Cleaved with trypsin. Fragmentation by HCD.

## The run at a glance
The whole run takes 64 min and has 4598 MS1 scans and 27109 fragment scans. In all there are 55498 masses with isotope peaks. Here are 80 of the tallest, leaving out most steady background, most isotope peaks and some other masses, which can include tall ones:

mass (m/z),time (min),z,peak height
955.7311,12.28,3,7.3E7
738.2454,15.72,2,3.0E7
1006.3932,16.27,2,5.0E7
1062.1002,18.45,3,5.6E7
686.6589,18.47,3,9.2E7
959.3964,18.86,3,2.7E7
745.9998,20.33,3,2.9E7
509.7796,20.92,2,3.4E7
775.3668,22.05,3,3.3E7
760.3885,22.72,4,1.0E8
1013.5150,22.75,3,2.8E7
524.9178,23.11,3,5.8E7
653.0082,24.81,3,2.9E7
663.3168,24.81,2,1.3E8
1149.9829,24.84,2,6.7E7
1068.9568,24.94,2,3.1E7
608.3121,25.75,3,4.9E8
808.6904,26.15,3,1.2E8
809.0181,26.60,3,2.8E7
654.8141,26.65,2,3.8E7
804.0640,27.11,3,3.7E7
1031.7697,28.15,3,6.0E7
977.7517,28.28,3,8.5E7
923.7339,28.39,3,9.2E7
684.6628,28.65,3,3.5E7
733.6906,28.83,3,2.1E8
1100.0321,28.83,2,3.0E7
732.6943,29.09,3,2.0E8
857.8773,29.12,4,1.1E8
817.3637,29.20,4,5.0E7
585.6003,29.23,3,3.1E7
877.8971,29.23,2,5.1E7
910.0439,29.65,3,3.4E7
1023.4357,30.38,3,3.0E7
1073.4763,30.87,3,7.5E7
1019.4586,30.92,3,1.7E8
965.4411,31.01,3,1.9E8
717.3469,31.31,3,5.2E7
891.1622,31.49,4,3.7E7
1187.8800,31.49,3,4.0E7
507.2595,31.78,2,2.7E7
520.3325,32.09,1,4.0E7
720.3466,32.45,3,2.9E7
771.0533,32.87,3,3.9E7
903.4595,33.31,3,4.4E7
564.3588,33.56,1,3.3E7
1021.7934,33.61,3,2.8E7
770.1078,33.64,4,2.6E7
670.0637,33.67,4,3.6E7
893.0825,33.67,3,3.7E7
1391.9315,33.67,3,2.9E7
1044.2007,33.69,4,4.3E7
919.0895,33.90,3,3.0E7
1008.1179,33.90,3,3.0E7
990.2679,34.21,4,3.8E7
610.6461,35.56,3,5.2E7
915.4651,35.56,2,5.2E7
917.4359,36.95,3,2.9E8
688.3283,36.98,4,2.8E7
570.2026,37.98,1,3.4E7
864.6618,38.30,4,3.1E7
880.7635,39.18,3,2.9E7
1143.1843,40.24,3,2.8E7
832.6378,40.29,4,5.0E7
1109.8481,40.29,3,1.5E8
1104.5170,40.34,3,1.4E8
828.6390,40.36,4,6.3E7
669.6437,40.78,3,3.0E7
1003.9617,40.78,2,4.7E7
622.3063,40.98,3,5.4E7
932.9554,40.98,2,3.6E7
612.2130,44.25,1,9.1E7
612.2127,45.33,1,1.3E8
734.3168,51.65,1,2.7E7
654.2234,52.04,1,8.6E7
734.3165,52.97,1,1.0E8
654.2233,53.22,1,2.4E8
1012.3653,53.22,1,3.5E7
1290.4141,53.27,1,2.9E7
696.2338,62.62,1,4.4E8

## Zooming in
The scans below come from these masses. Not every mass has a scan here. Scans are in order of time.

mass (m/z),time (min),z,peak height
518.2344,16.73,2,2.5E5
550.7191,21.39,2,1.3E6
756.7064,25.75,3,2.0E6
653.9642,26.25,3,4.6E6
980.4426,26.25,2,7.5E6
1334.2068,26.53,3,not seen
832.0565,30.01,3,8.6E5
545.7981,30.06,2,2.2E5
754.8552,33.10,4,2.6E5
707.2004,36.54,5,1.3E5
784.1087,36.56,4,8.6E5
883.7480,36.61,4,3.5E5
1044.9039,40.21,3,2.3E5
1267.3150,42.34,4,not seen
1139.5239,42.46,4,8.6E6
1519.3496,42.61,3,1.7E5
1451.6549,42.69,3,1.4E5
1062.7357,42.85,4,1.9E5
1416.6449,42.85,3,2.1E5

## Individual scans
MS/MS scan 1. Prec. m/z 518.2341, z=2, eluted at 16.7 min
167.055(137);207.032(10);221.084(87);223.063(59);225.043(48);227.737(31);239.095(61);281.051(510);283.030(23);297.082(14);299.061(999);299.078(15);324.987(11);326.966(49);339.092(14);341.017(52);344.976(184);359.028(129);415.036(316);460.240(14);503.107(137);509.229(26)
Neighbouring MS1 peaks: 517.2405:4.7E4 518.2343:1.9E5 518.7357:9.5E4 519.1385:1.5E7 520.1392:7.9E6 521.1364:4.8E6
Peptide matches: no peptide assigned

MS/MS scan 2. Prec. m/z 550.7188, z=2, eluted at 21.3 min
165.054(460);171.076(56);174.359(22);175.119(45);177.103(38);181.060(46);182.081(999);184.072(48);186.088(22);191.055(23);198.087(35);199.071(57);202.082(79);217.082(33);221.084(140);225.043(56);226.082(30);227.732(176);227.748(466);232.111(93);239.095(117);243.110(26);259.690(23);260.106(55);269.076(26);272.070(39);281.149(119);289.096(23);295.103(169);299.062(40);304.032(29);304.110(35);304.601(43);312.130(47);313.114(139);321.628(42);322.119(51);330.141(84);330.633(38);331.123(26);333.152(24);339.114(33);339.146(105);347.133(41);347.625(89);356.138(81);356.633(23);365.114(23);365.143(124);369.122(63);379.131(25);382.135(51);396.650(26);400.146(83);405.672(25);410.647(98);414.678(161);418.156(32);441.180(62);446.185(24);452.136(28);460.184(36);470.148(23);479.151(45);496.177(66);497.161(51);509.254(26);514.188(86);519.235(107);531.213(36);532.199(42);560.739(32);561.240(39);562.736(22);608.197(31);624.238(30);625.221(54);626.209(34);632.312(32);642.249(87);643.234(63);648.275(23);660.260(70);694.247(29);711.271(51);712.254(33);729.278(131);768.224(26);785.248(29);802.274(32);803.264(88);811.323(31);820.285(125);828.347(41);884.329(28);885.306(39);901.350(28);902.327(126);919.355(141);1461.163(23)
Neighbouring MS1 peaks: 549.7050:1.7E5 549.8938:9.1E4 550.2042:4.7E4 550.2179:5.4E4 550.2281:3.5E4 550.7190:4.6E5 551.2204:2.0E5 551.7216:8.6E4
Peptide matches: {"ESNSNQC(cam)VY": "99%"}
Matched peaks:
mz,ion
182.081,y1
199.071,b2-H2O
217.082,b2
281.149,y2
312.130,internal SNQ-H2O
313.114,b3-H2O
330.141,internal SNQ
331.123,b3
400.146,b4-H2O
418.156,b4
441.180,y3
514.188,b5-H2O
532.199,b5
642.249,b6-H2O
643.234,b6-NH3
660.260,b6
802.274,b7-H2O
803.264,b7-NH3
820.285,b7
901.350,b8-H2O
902.327,b8-NH3
919.355,b8

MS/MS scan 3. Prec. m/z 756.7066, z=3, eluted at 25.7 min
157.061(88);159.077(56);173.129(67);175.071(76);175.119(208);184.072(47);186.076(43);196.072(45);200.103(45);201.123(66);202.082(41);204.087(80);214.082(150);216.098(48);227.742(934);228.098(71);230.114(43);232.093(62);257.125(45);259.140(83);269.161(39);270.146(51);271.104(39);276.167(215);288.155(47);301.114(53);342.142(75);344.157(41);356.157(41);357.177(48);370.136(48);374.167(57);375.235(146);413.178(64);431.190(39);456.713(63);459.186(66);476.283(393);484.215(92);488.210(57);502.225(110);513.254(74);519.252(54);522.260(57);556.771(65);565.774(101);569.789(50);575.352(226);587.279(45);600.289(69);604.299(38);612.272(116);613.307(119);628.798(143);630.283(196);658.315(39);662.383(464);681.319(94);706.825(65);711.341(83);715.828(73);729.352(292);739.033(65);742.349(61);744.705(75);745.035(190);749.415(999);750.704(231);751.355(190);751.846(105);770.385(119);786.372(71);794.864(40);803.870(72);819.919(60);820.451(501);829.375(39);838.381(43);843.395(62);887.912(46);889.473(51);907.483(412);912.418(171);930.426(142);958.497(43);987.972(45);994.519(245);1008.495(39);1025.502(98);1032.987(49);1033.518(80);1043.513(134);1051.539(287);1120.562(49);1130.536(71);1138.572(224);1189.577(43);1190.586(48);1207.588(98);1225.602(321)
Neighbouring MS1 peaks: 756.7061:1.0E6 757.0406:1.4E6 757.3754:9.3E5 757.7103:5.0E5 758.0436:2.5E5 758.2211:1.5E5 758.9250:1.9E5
Peptide matches: {"AASGSGAQVGGSISSGSSASSVTVTR": "99%"}
Matched peaks:
mz,ion
157.061,internal SS-H2O
159.077,internal AS
173.129,internal SI-CO
175.071,internal SS
175.119,y1
184.072,internal GSG-H2O
200.103,internal AQ
201.123,internal SI
202.082,internal GSG
214.082,internal SGS-H2O
216.098,internal ASG
230.114,b3
232.093,internal SGS
257.125,internal GAQ
259.140,y2-NH3
270.146,internal SIS-H2O
276.167,y2
288.155,internal SIS
344.157,internal SGAQ
356.157,b5-H2O
374.167,b5
375.235,y3
413.178,b6-H2O
431.190,b6
476.283,y4
484.215,b7-H2O
502.225,b7
569.789,y12++
575.352,y5
604.299,y13-H2O++
612.272,b8-H2O
613.307,y13++
630.283,b8
662.383,y6
711.341,b9-H2O
729.352,b9
749.415,y7
750.704,precursor-H2O+++
770.385,y17++
786.372,b10
819.919,y18++
820.451,y8
843.395,b11
889.473,y9-H2O
907.483,y9
912.418,b12-H2O
930.426,b12
994.519,y10
1025.502,b13-H2O
1033.518,y11-H2O
1043.513,b13
1051.539,y11
1120.562,y12-H2O
1130.536,b14
1138.572,y12
1207.588,y13-H2O
1225.602,y13

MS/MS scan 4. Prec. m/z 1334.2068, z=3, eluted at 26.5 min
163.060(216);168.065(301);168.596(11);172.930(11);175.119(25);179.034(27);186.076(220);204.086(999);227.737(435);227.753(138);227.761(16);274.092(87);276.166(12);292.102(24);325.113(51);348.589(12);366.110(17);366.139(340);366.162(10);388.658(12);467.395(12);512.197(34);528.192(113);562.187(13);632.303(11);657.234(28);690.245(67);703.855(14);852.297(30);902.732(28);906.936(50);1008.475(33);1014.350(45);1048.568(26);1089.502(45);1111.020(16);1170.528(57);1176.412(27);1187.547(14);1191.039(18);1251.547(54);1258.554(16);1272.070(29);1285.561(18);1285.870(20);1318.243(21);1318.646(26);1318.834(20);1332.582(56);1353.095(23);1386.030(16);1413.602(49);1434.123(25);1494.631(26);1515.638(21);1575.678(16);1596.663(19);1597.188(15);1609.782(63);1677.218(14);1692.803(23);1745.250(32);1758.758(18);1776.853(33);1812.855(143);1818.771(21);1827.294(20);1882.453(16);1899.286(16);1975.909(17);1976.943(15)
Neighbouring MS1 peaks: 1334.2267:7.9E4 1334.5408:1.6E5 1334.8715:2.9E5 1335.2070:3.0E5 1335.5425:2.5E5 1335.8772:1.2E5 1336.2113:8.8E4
Peptide matches: none found

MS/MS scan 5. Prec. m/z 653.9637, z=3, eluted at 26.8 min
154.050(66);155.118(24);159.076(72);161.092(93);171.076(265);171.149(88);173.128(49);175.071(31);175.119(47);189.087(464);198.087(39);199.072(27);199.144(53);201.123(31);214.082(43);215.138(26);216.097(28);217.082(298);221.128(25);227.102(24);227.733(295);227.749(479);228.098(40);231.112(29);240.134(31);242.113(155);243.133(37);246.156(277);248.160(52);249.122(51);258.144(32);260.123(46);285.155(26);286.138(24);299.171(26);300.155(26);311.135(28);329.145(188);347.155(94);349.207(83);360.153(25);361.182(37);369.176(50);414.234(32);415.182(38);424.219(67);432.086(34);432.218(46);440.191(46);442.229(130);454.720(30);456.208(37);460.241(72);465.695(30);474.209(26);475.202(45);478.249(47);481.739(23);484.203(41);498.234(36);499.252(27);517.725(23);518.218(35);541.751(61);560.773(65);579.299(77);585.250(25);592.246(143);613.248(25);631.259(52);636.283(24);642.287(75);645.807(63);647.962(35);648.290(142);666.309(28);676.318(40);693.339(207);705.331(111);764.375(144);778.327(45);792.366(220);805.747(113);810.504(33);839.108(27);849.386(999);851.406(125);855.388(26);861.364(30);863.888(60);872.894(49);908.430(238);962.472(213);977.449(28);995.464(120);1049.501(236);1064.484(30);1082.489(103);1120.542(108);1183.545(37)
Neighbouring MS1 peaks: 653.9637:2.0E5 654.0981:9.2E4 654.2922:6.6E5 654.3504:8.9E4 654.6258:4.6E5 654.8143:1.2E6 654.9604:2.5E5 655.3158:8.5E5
Peptide matches: {"SENGLEFTSSGSANTETTK": "99%"}
Matched peaks:
mz,ion
189.087,a2
198.087,internal GSA-H2O
199.072,b2-H2O
216.097,internal GSA
217.082,b2
231.112,y4-NH3++
248.160,y2
285.155,internal NGL
300.155,internal GLE
349.207,y3
454.720,y9++
460.241,y4-H2O
478.249,y4
484.203,b5-NH3
498.234,y10++
541.751,y11++
579.299,y5
613.248,b6-NH3
647.962,precursor-H2O+++
648.290,precursor-NH3+++
676.318,y6-NH3
693.339,y6
764.375,y7
851.406,y8
861.364,b8-NH3
863.888,y17-NH3++
908.430,y9
977.449,y10-H2O
995.464,y10
1064.484,y11-H2O
1082.489,y11
1183.545,y12
Apparently also in the isolation window: TSASIGSLC(cam)ADAR (2+, m/z 654.81): y1 175.119, y2 246.156, b3 260.123, b4 347.155, y3 361.182, y4 432.218, y5 592.246, y6 705.331, y7 792.366, y8 849.386, y9 962.472, y10 1049.501, y11 1120.542

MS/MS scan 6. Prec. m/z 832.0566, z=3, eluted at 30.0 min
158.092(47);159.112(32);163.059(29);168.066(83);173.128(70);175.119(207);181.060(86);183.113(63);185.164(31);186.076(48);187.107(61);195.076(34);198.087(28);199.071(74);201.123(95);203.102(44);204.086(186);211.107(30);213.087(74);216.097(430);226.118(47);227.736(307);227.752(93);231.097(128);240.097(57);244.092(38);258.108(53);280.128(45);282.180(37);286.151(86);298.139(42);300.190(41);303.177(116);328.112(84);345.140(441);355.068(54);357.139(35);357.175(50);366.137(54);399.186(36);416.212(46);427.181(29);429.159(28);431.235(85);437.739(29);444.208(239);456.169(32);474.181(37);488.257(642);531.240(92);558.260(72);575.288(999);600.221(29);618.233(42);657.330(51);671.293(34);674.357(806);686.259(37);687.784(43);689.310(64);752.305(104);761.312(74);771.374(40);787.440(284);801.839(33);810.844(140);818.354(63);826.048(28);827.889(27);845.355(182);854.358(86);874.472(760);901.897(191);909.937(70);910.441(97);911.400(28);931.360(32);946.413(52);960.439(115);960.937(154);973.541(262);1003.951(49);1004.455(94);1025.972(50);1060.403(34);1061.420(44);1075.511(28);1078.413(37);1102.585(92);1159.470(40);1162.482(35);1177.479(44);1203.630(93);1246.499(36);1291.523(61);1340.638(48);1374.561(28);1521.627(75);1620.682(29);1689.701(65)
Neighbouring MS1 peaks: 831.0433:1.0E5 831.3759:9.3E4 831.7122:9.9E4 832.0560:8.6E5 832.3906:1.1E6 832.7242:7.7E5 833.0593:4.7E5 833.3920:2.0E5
Peptide matches: {"SQEVSGTEQDTETEVSLVSGQQR": "99%"}
Matched peaks:
mz,ion
158.092,y1-NH3
159.112,internal VS-CO
173.128,internal SL-CO
175.119,y1
183.113,internal SL-H2O
187.107,internal VS
198.087,b2-H2O
199.071,b2-NH3
201.123,internal SL
203.102,internal TE-CO
213.087,internal TE-H2O
216.097,b2
231.097,internal TE
240.097,internal QE-H2O
244.092,internal QD
258.108,internal QE
282.180,internal VSL-H2O
286.151,y2-NH3
300.190,internal VSL
303.177,y2
328.112,b3-NH3
345.140,b3
357.175,internal QEV
416.212,a4
427.181,b4-NH3
431.235,y3
437.739,y8++
444.208,b4
474.181,internal TEQD
488.257,y4
531.240,b5
558.260,y5-NH3
575.288,y5
657.330,y6-NH3
671.293,b7-H2O
674.357,y6
689.310,b7
787.440,y7
818.354,b8
826.048,precursor-H2O+++
874.472,y8
946.413,b9
973.541,y9
1025.972,y19++
1075.511,y20++
1102.585,y10
1162.482,b11
1203.630,y11
1291.523,b12
1374.561,b13-H2O
1521.627,b14
1620.682,b15
1689.701,b16-H2O

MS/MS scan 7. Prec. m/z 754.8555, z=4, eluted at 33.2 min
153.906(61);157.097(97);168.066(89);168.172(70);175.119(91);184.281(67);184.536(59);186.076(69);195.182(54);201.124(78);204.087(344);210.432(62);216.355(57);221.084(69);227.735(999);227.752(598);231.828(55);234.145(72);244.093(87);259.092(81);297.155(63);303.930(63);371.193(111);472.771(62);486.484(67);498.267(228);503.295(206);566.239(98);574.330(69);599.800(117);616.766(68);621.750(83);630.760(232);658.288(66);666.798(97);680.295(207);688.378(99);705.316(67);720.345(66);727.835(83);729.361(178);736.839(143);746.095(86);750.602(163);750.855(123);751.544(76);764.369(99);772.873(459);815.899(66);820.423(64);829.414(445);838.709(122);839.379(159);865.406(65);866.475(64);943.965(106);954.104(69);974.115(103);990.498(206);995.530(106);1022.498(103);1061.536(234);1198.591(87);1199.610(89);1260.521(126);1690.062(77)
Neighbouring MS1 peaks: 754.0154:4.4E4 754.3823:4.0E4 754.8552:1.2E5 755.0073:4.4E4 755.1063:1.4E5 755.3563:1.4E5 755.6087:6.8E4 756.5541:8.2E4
Peptide matches: {"VGGTN(deam)HSGGSFEEVLSSTAHASSQNASAGIR": "75%"}
Matched peaks:
mz,ion
157.097,b2
175.119,y1
201.124,internal LS
259.092,internal EE
297.155,b4-H2O
503.295,y5
566.239,b12++
574.330,y6
599.800,y12++
621.750,b13-H2O++
630.760,b13++
680.295,b14++
688.378,y7
705.316,b22+++
720.345,y15-H2O++
727.835,b15-H2O++
729.361,y15++
736.839,b15++
750.602,precursor-NH3++++
750.855,precursor-NH3++++ 13C
764.369,y16-NH3++
772.873,y16++
829.414,y17++
838.709,b26+++
954.104,y29+++
990.498,y10
1061.536,y11
1198.591,y12
1260.521,b13

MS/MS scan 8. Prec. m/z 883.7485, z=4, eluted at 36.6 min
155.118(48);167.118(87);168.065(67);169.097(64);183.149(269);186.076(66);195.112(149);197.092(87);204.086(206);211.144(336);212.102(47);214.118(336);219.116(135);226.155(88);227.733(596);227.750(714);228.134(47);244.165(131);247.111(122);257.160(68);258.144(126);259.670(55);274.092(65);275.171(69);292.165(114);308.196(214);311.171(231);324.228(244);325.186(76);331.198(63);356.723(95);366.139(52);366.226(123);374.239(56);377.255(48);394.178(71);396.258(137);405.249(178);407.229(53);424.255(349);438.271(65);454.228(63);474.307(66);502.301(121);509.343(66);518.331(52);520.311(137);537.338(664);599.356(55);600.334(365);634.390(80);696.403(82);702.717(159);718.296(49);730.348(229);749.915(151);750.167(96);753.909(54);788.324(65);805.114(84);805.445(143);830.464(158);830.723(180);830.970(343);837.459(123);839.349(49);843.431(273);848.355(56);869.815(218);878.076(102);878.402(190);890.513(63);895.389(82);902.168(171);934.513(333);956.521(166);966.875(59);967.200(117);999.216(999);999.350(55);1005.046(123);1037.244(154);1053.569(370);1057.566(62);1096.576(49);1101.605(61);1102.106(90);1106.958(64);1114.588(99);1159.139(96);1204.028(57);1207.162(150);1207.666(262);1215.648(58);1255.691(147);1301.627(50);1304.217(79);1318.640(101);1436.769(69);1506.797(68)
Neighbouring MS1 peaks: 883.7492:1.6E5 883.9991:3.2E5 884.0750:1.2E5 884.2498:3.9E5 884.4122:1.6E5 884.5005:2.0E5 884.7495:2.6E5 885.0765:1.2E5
Peptide matches: {"VNPIIPPPPPPPPLPPPQHITGPKPLQDPEVQK": "99%"}
Matched peaks:
mz,ion
167.118,internal PP-CO
183.149,internal PI-CO
195.112,internal PP
197.092,b2-NH3
211.144,internal PI
212.102,internal NP
214.118,b2
226.155,internal PK
228.134,internal VQ
257.160,y2-H2O
258.144,y2-NH3
275.171,y2
292.165,internal PPP
308.196,internal IPP
311.171,b3
324.228,internal PII
325.186,internal NPI
374.239,y3
396.258,a4
405.249,internal IPPP
407.229,b4-NH3
424.255,b4
438.271,internal NPII
454.228,internal PLQD
502.301,internal PPPPL
509.343,a5
518.331,internal PIIPP
520.311,b5-NH3
537.338,b5
599.356,internal PPPPPL
600.334,y5
634.390,b6
702.717,y19+++
805.114,y22+++
805.445,y22+++ 13C
830.464,y31++++
837.459,y23+++
843.431,y7
869.815,y24+++
902.168,y25+++
934.513,y26+++
966.875,y27+++
999.216,y28+++
1005.046,y18++
1053.569,y9
1101.605,y20-NH3++
1102.106,y20-NH3++ 13C
1106.958,y31+++
1207.162,y22++
1207.666,y22++ 13C
1255.691,y23++
1304.217,y24++
1436.769,y13

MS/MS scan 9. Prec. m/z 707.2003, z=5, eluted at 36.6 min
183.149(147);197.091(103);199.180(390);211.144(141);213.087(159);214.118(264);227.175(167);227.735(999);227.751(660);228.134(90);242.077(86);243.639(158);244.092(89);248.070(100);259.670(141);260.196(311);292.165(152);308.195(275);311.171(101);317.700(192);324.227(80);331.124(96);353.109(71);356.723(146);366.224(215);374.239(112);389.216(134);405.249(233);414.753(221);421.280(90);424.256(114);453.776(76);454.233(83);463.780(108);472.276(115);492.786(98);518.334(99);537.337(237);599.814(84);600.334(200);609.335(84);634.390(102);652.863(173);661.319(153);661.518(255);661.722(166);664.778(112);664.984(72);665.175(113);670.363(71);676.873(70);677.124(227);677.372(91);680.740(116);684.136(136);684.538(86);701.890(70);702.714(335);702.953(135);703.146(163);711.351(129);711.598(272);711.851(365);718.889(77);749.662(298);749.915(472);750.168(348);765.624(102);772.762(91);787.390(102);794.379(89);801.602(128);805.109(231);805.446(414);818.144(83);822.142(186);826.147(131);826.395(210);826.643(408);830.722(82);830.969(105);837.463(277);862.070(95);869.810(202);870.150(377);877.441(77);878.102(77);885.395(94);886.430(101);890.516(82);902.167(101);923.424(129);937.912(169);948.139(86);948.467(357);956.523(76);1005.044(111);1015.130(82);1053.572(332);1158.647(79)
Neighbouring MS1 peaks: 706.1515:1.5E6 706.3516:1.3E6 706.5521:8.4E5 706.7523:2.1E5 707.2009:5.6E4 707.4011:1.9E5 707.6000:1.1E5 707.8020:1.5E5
The same neutral mass as scan 8, in a different charge state and at about the same time. The peaks in common include scan 8's y3, y5, y18++, y19+++, y22+++, y23+++, y24+++ and y25+++.
Peptide matches: {"VNPIIPPPPPPPPLPPPQHITGPKPLQDPEVQK": "99%"}
Matched peaks:
mz,ion
197.091,b2-NH3
214.118,b2
311.171,b3
374.239,y3
424.256,b4
537.337,b5
600.334,y5
634.390,b6
670.363,y18+++
702.714,y19+++
718.889,y13++
772.762,y21+++
805.109,y22+++
805.446,y22+++ 13C
826.395,y7-NH3
837.463,y23+++
869.810,y24+++
870.150,y24+++ 13C
902.167,y25+++
1005.044,y18++
1158.647,y21++

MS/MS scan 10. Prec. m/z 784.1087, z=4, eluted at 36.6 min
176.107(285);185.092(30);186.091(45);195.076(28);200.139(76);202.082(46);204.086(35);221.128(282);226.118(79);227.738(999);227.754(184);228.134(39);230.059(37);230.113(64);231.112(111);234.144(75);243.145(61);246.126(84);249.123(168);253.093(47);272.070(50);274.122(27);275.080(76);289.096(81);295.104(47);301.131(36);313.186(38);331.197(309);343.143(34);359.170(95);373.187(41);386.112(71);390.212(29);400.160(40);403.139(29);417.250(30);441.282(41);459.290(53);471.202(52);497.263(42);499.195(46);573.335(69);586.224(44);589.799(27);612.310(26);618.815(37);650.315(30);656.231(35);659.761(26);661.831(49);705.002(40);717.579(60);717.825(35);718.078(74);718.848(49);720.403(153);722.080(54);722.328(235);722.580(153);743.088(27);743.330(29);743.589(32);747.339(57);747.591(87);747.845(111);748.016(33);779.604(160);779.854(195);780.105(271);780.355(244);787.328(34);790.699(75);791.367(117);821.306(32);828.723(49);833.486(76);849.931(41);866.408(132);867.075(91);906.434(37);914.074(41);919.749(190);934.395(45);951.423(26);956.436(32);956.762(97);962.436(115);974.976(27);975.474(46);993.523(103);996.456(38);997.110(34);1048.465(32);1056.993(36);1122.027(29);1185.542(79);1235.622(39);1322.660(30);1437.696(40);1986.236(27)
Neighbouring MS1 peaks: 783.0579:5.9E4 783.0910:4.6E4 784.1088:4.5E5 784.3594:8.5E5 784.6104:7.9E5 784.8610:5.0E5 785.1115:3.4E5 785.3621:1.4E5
Peptide matches: {"FTQC(cam)NIEEYHDFLNSGGGAC(cam)LFNKPSK": "99%"}
Matched peaks:
mz,ion
202.082,internal SGG
221.128,a2
231.112,b2-H2O
234.144,y2
249.123,b2
289.096,internal GAC(cam)
313.186,y3-H2O
331.197,y3
359.170,b3-H2O
390.212,internal FNK
400.160,internal HDF
403.139,internal QC(cam)N
417.250,y7++
441.282,y4-H2O
459.290,y4
497.263,y8++
573.335,y5
589.799,y11++
650.315,y18+++
661.831,y13++
718.848,y14++
720.403,y6
722.080,y25++++
747.339,y26++++
747.591,y26++++ 13C
747.845,y26++++ 13C2
779.604,precursor-H2O++++
779.854,precursor-NH3++++
780.105,precursor-NH3++++ 13C
780.355,precursor-NH3++++ 13C2
790.699,y21+++
833.486,y7
866.408,y23+++
906.434,y17++
919.749,y24+++
962.436,y25+++
974.976,y18++
975.474,y18++ 13C
993.523,y8
1185.542,y21++
1235.622,y12
1322.660,y13

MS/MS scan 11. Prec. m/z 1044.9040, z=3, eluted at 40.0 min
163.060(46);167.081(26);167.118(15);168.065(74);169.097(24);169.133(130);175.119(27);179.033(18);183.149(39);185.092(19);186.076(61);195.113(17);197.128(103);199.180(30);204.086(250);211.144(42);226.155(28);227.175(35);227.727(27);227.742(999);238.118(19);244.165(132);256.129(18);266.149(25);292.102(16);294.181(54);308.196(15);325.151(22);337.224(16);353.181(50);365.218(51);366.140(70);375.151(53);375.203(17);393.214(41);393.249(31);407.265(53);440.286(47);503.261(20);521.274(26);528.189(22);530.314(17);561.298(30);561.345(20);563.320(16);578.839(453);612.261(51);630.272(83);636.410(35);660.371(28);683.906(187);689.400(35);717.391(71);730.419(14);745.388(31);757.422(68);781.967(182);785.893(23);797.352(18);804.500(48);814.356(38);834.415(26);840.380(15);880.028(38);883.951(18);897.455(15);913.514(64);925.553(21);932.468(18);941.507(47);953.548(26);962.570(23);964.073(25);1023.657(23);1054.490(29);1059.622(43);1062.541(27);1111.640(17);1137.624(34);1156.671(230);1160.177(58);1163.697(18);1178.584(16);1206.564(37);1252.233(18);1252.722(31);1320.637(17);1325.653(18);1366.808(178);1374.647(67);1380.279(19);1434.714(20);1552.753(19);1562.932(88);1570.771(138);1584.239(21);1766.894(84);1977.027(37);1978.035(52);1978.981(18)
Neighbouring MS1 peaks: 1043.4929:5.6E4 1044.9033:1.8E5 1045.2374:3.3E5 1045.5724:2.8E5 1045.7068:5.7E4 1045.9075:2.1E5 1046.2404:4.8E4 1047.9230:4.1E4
Peptide matches: {"SADTPSAPSPPPTPAPVPVPLPPSAPAPVPVPK": "90%"}
Matched peaks:
mz,ion
167.081,internal PS-H2O
167.118,internal PP-CO
169.097,internal AP
169.133,internal PV-CO
183.149,internal PL-CO
185.092,internal PS
195.113,internal PP
197.128,internal PV
211.144,internal PL
226.155,y2-H2O
238.118,internal PSA-H2O
244.165,y2
256.129,internal PSA
266.149,internal PAP
294.181,internal PVP
308.196,internal PLP
353.181,internal PSAP
365.218,internal PAPV
375.151,b4
393.214,internal PPPT
393.249,internal PVPV
407.265,internal PVPL
440.286,y4
521.274,internal PPSAPA
530.314,y11++
563.320,internal PTPAPV
578.839,y12++
612.261,b7-H2O
630.272,b7
636.410,y6
683.906,y14++
781.967,y16++
804.500,y8
814.356,b9
880.028,y18++
962.570,y10
964.073,y20++
1059.622,y11
1111.640,y23++
1156.671,y12
1160.177,y24++
1206.564,b13
1252.722,y13-NH3
1366.808,y14
1374.647,b15
1552.753,b17-H2O
1562.932,y16
1570.771,b17
1766.894,b19
1977.027,b21
1978.035,b21 13C

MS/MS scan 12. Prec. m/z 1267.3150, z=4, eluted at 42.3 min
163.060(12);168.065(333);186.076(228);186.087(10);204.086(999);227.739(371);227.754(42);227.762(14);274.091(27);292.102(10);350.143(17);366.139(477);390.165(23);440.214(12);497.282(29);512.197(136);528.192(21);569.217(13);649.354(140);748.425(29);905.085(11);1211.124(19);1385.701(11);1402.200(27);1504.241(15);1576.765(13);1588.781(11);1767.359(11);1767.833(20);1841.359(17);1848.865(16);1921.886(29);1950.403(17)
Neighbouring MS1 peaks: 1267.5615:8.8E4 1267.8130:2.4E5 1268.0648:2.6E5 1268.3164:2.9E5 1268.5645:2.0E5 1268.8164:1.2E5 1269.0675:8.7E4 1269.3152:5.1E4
Peptide matches: no peptide assigned

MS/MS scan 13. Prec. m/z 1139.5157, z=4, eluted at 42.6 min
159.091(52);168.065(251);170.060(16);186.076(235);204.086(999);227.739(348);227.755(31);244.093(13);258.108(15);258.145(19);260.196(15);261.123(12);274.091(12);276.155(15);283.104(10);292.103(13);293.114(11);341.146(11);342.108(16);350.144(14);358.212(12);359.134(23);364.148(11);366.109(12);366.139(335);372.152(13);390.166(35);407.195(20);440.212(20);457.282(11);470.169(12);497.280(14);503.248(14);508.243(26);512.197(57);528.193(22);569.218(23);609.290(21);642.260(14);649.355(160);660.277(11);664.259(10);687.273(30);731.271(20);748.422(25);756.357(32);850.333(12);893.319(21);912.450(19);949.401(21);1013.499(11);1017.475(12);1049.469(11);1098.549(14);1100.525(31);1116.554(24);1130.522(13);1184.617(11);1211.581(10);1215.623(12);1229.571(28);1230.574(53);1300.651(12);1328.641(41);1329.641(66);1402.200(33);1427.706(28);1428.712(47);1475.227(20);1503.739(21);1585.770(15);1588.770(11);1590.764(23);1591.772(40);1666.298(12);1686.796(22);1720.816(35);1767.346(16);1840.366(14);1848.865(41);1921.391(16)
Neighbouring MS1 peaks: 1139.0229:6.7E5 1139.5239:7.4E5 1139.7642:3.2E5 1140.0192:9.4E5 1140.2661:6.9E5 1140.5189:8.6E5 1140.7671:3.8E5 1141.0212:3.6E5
Peptide matches: {"EQTVSDPFLVVSNTSTFVPYEIK, glycosylated (about 1955 Da of glycan, composition uncertain)": "90%"}
Matched peaks:
mz,ion
168.065,HexNAc-2H2O
186.076,HexNAc-H2O
204.086,HexNAc
258.108,b2
260.196,y2
261.123,internal PY
274.091,NeuAc-H2O
292.103,NeuAc
293.114,internal YE
341.146,b3-H2O
358.212,internal PFL
366.139,HexHexNAc
372.152,internal PYE-H2O
390.166,internal PYE
440.212,b4-H2O
457.282,internal PFLV
503.248,internal PYEI
528.193,Hex2HexNAc
649.355,y5
660.277,b6
748.422,y6
1098.549,b10-H2O
1116.554,b10
1184.617,y10
1215.623,b11
1300.651,Y0++
1402.200,Y1++
1503.739,Y2++

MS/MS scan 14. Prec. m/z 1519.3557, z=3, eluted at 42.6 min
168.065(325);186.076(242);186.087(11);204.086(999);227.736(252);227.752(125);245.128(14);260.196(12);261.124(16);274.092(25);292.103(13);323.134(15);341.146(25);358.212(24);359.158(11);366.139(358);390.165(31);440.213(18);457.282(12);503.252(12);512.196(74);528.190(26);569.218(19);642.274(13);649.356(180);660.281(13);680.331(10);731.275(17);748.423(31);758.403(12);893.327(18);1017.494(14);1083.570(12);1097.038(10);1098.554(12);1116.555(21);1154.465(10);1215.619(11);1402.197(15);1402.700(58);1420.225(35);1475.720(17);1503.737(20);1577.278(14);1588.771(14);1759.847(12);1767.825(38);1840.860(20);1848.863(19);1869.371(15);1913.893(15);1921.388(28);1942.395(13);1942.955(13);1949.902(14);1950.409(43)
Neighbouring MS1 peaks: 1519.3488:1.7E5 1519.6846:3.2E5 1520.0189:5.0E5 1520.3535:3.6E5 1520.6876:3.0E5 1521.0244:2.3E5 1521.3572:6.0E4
Peptide matches: {"EQTVSDPFLVVSNTSTFVPYEIK, glycosylated (about 1956 Da of glycan, composition uncertain)": "90%"}
Matched peaks:
mz,ion
168.065,HexNAc-2H2O
186.076,HexNAc-H2O
204.086,HexNAc
245.128,internal PF
260.196,y2
261.124,internal PY
341.146,b3-H2O
358.212,internal PFL
359.158,b3
366.139,HexHexNAc
390.165,internal PYE
440.213,b4-H2O
457.282,internal PFLV
503.252,internal PYEI
512.196,HexHexNAcFuc
528.190,Hex2HexNAc
642.274,b6-H2O
649.356,y5
660.281,b6
748.423,y6
1017.494,b9
1083.570,y9
1098.554,b10-H2O
1116.555,b10
1215.619,b11
1402.197,Y1++
1503.737,Y2++

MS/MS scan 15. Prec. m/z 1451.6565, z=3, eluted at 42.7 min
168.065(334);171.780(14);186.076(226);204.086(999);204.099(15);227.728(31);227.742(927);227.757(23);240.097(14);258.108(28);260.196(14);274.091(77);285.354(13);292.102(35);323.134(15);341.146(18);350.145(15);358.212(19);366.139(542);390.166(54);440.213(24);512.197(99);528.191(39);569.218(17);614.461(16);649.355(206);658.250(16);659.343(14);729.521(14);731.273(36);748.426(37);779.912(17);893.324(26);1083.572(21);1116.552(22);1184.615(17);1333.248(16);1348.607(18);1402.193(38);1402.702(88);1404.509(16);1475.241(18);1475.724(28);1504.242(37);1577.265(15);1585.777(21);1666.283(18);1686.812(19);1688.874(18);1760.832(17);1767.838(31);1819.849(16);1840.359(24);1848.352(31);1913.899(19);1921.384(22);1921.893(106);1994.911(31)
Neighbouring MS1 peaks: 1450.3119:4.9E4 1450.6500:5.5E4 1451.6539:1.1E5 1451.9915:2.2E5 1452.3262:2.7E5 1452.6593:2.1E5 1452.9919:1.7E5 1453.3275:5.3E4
Peptide matches: {"EQTVSDPFLVVSNTSTFVPYEIK with an N-glycan of about 1753 Da, composition not settled": "90%"}
Matched peaks:
mz,ion
168.065,HexNAc-2H2O
186.076,HexNAc-H2O
204.086,HexNAc
240.097,b2-H2O
258.108,b2
260.196,y2
341.146,b3-H2O
358.212,internal PFL
366.139,HexHexNAc
390.166,internal PYE
440.213,b4-H2O
512.197,HexHexNAcFuc
528.191,Hex2HexNAc
649.355,y5
748.426,y6
1083.572,y9
1116.552,b10
1184.615,y10
1402.193,Y1++
1402.702,Y1++ 13C
1475.241,Y1+Fuc++

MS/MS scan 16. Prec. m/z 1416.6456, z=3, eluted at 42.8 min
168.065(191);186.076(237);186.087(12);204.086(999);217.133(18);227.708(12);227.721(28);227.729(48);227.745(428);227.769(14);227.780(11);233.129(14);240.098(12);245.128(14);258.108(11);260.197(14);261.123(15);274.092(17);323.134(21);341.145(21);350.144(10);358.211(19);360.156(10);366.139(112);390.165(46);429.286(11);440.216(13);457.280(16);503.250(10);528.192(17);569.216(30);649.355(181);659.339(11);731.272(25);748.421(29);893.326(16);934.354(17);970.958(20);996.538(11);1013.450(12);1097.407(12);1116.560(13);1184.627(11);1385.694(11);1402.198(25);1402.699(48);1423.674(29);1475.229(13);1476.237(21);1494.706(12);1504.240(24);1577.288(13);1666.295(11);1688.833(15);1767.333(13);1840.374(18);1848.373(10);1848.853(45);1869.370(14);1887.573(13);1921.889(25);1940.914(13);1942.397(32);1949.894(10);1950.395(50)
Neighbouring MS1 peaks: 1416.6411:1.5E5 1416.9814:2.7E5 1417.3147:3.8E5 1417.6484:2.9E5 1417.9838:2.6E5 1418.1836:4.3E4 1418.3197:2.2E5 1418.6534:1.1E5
Peptide matches: {"EQTVSDPFLVVSN(HexNAc5Hex3Fuc1)TSTFVPYEIK": "90%"}
Matched peaks:
mz,ion
168.065,HexNAc-2H2O
186.076,HexNAc-H2O
204.086,HexNAc
217.133,internal PF-CO
233.129,internal PY-CO
240.098,b2-H2O
245.128,internal PF
258.108,b2
260.197,y2
261.123,internal PY
341.145,b3-H2O
358.211,internal PFL
360.156,internal DPF
366.139,HexHexNAc
390.165,internal PYE
440.216,b4-H2O
457.280,internal PFLV
503.250,internal PYEI
528.192,Hex2HexNAc
649.355,y5
748.421,y6
996.538,y8
1116.560,b10
1184.627,y10
1385.694,y12
1402.198,Y1++
1402.699,Y1++ 13C
1475.229,Y1+Fuc++

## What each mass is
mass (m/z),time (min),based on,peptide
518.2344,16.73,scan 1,no label
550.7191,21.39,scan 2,ESNSNQC(cam)VY
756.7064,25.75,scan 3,AASGSGAQVGGSISSGSSASSVTVTR
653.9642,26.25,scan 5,SENGLEFTSSGSANTETTK
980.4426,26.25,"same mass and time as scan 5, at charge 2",SENGLEFTSSGSANTETTK
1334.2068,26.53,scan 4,no label
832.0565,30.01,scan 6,SQEVSGTEQDTETEVSLVSGQQR
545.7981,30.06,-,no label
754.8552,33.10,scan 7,VGGTN(deam)HSGGSFEEVLSSTAHASSQNASAGIR (uncertain)
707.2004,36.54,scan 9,VNPIIPPPPPPPPLPPPQHITGPKPLQDPEVQK
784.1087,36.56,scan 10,FTQC(cam)NIEEYHDFLNSGGGAC(cam)LFNKPSK
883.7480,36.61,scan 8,VNPIIPPPPPPPPLPPPQHITGPKPLQDPEVQK
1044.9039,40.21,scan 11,SADTPSAPSPPPTPAPVPVPLPPSAPAPVPVPK
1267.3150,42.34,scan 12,no label
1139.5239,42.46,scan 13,"EQTVSDPFLVVSNTSTFVPYEIK with an N-glycan of about 1955 Da, composition not settled"
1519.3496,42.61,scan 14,EQTVSDPFLVVSNTSTFVPYEIK plus an N-glycan near 1956 Da; its composition is open
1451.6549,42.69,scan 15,"EQTVSDPFLVVSNTSTFVPYEIK, glycosylated (about 1753 Da of glycan, composition uncertain)"
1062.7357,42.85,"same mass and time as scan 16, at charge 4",EQTVSDPFLVVSN(HexNAc5Hex3Fuc1)TSTFVPYEIK
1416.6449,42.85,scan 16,EQTVSDPFLVVSN(HexNAc5Hex3Fuc1)TSTFVPYEIK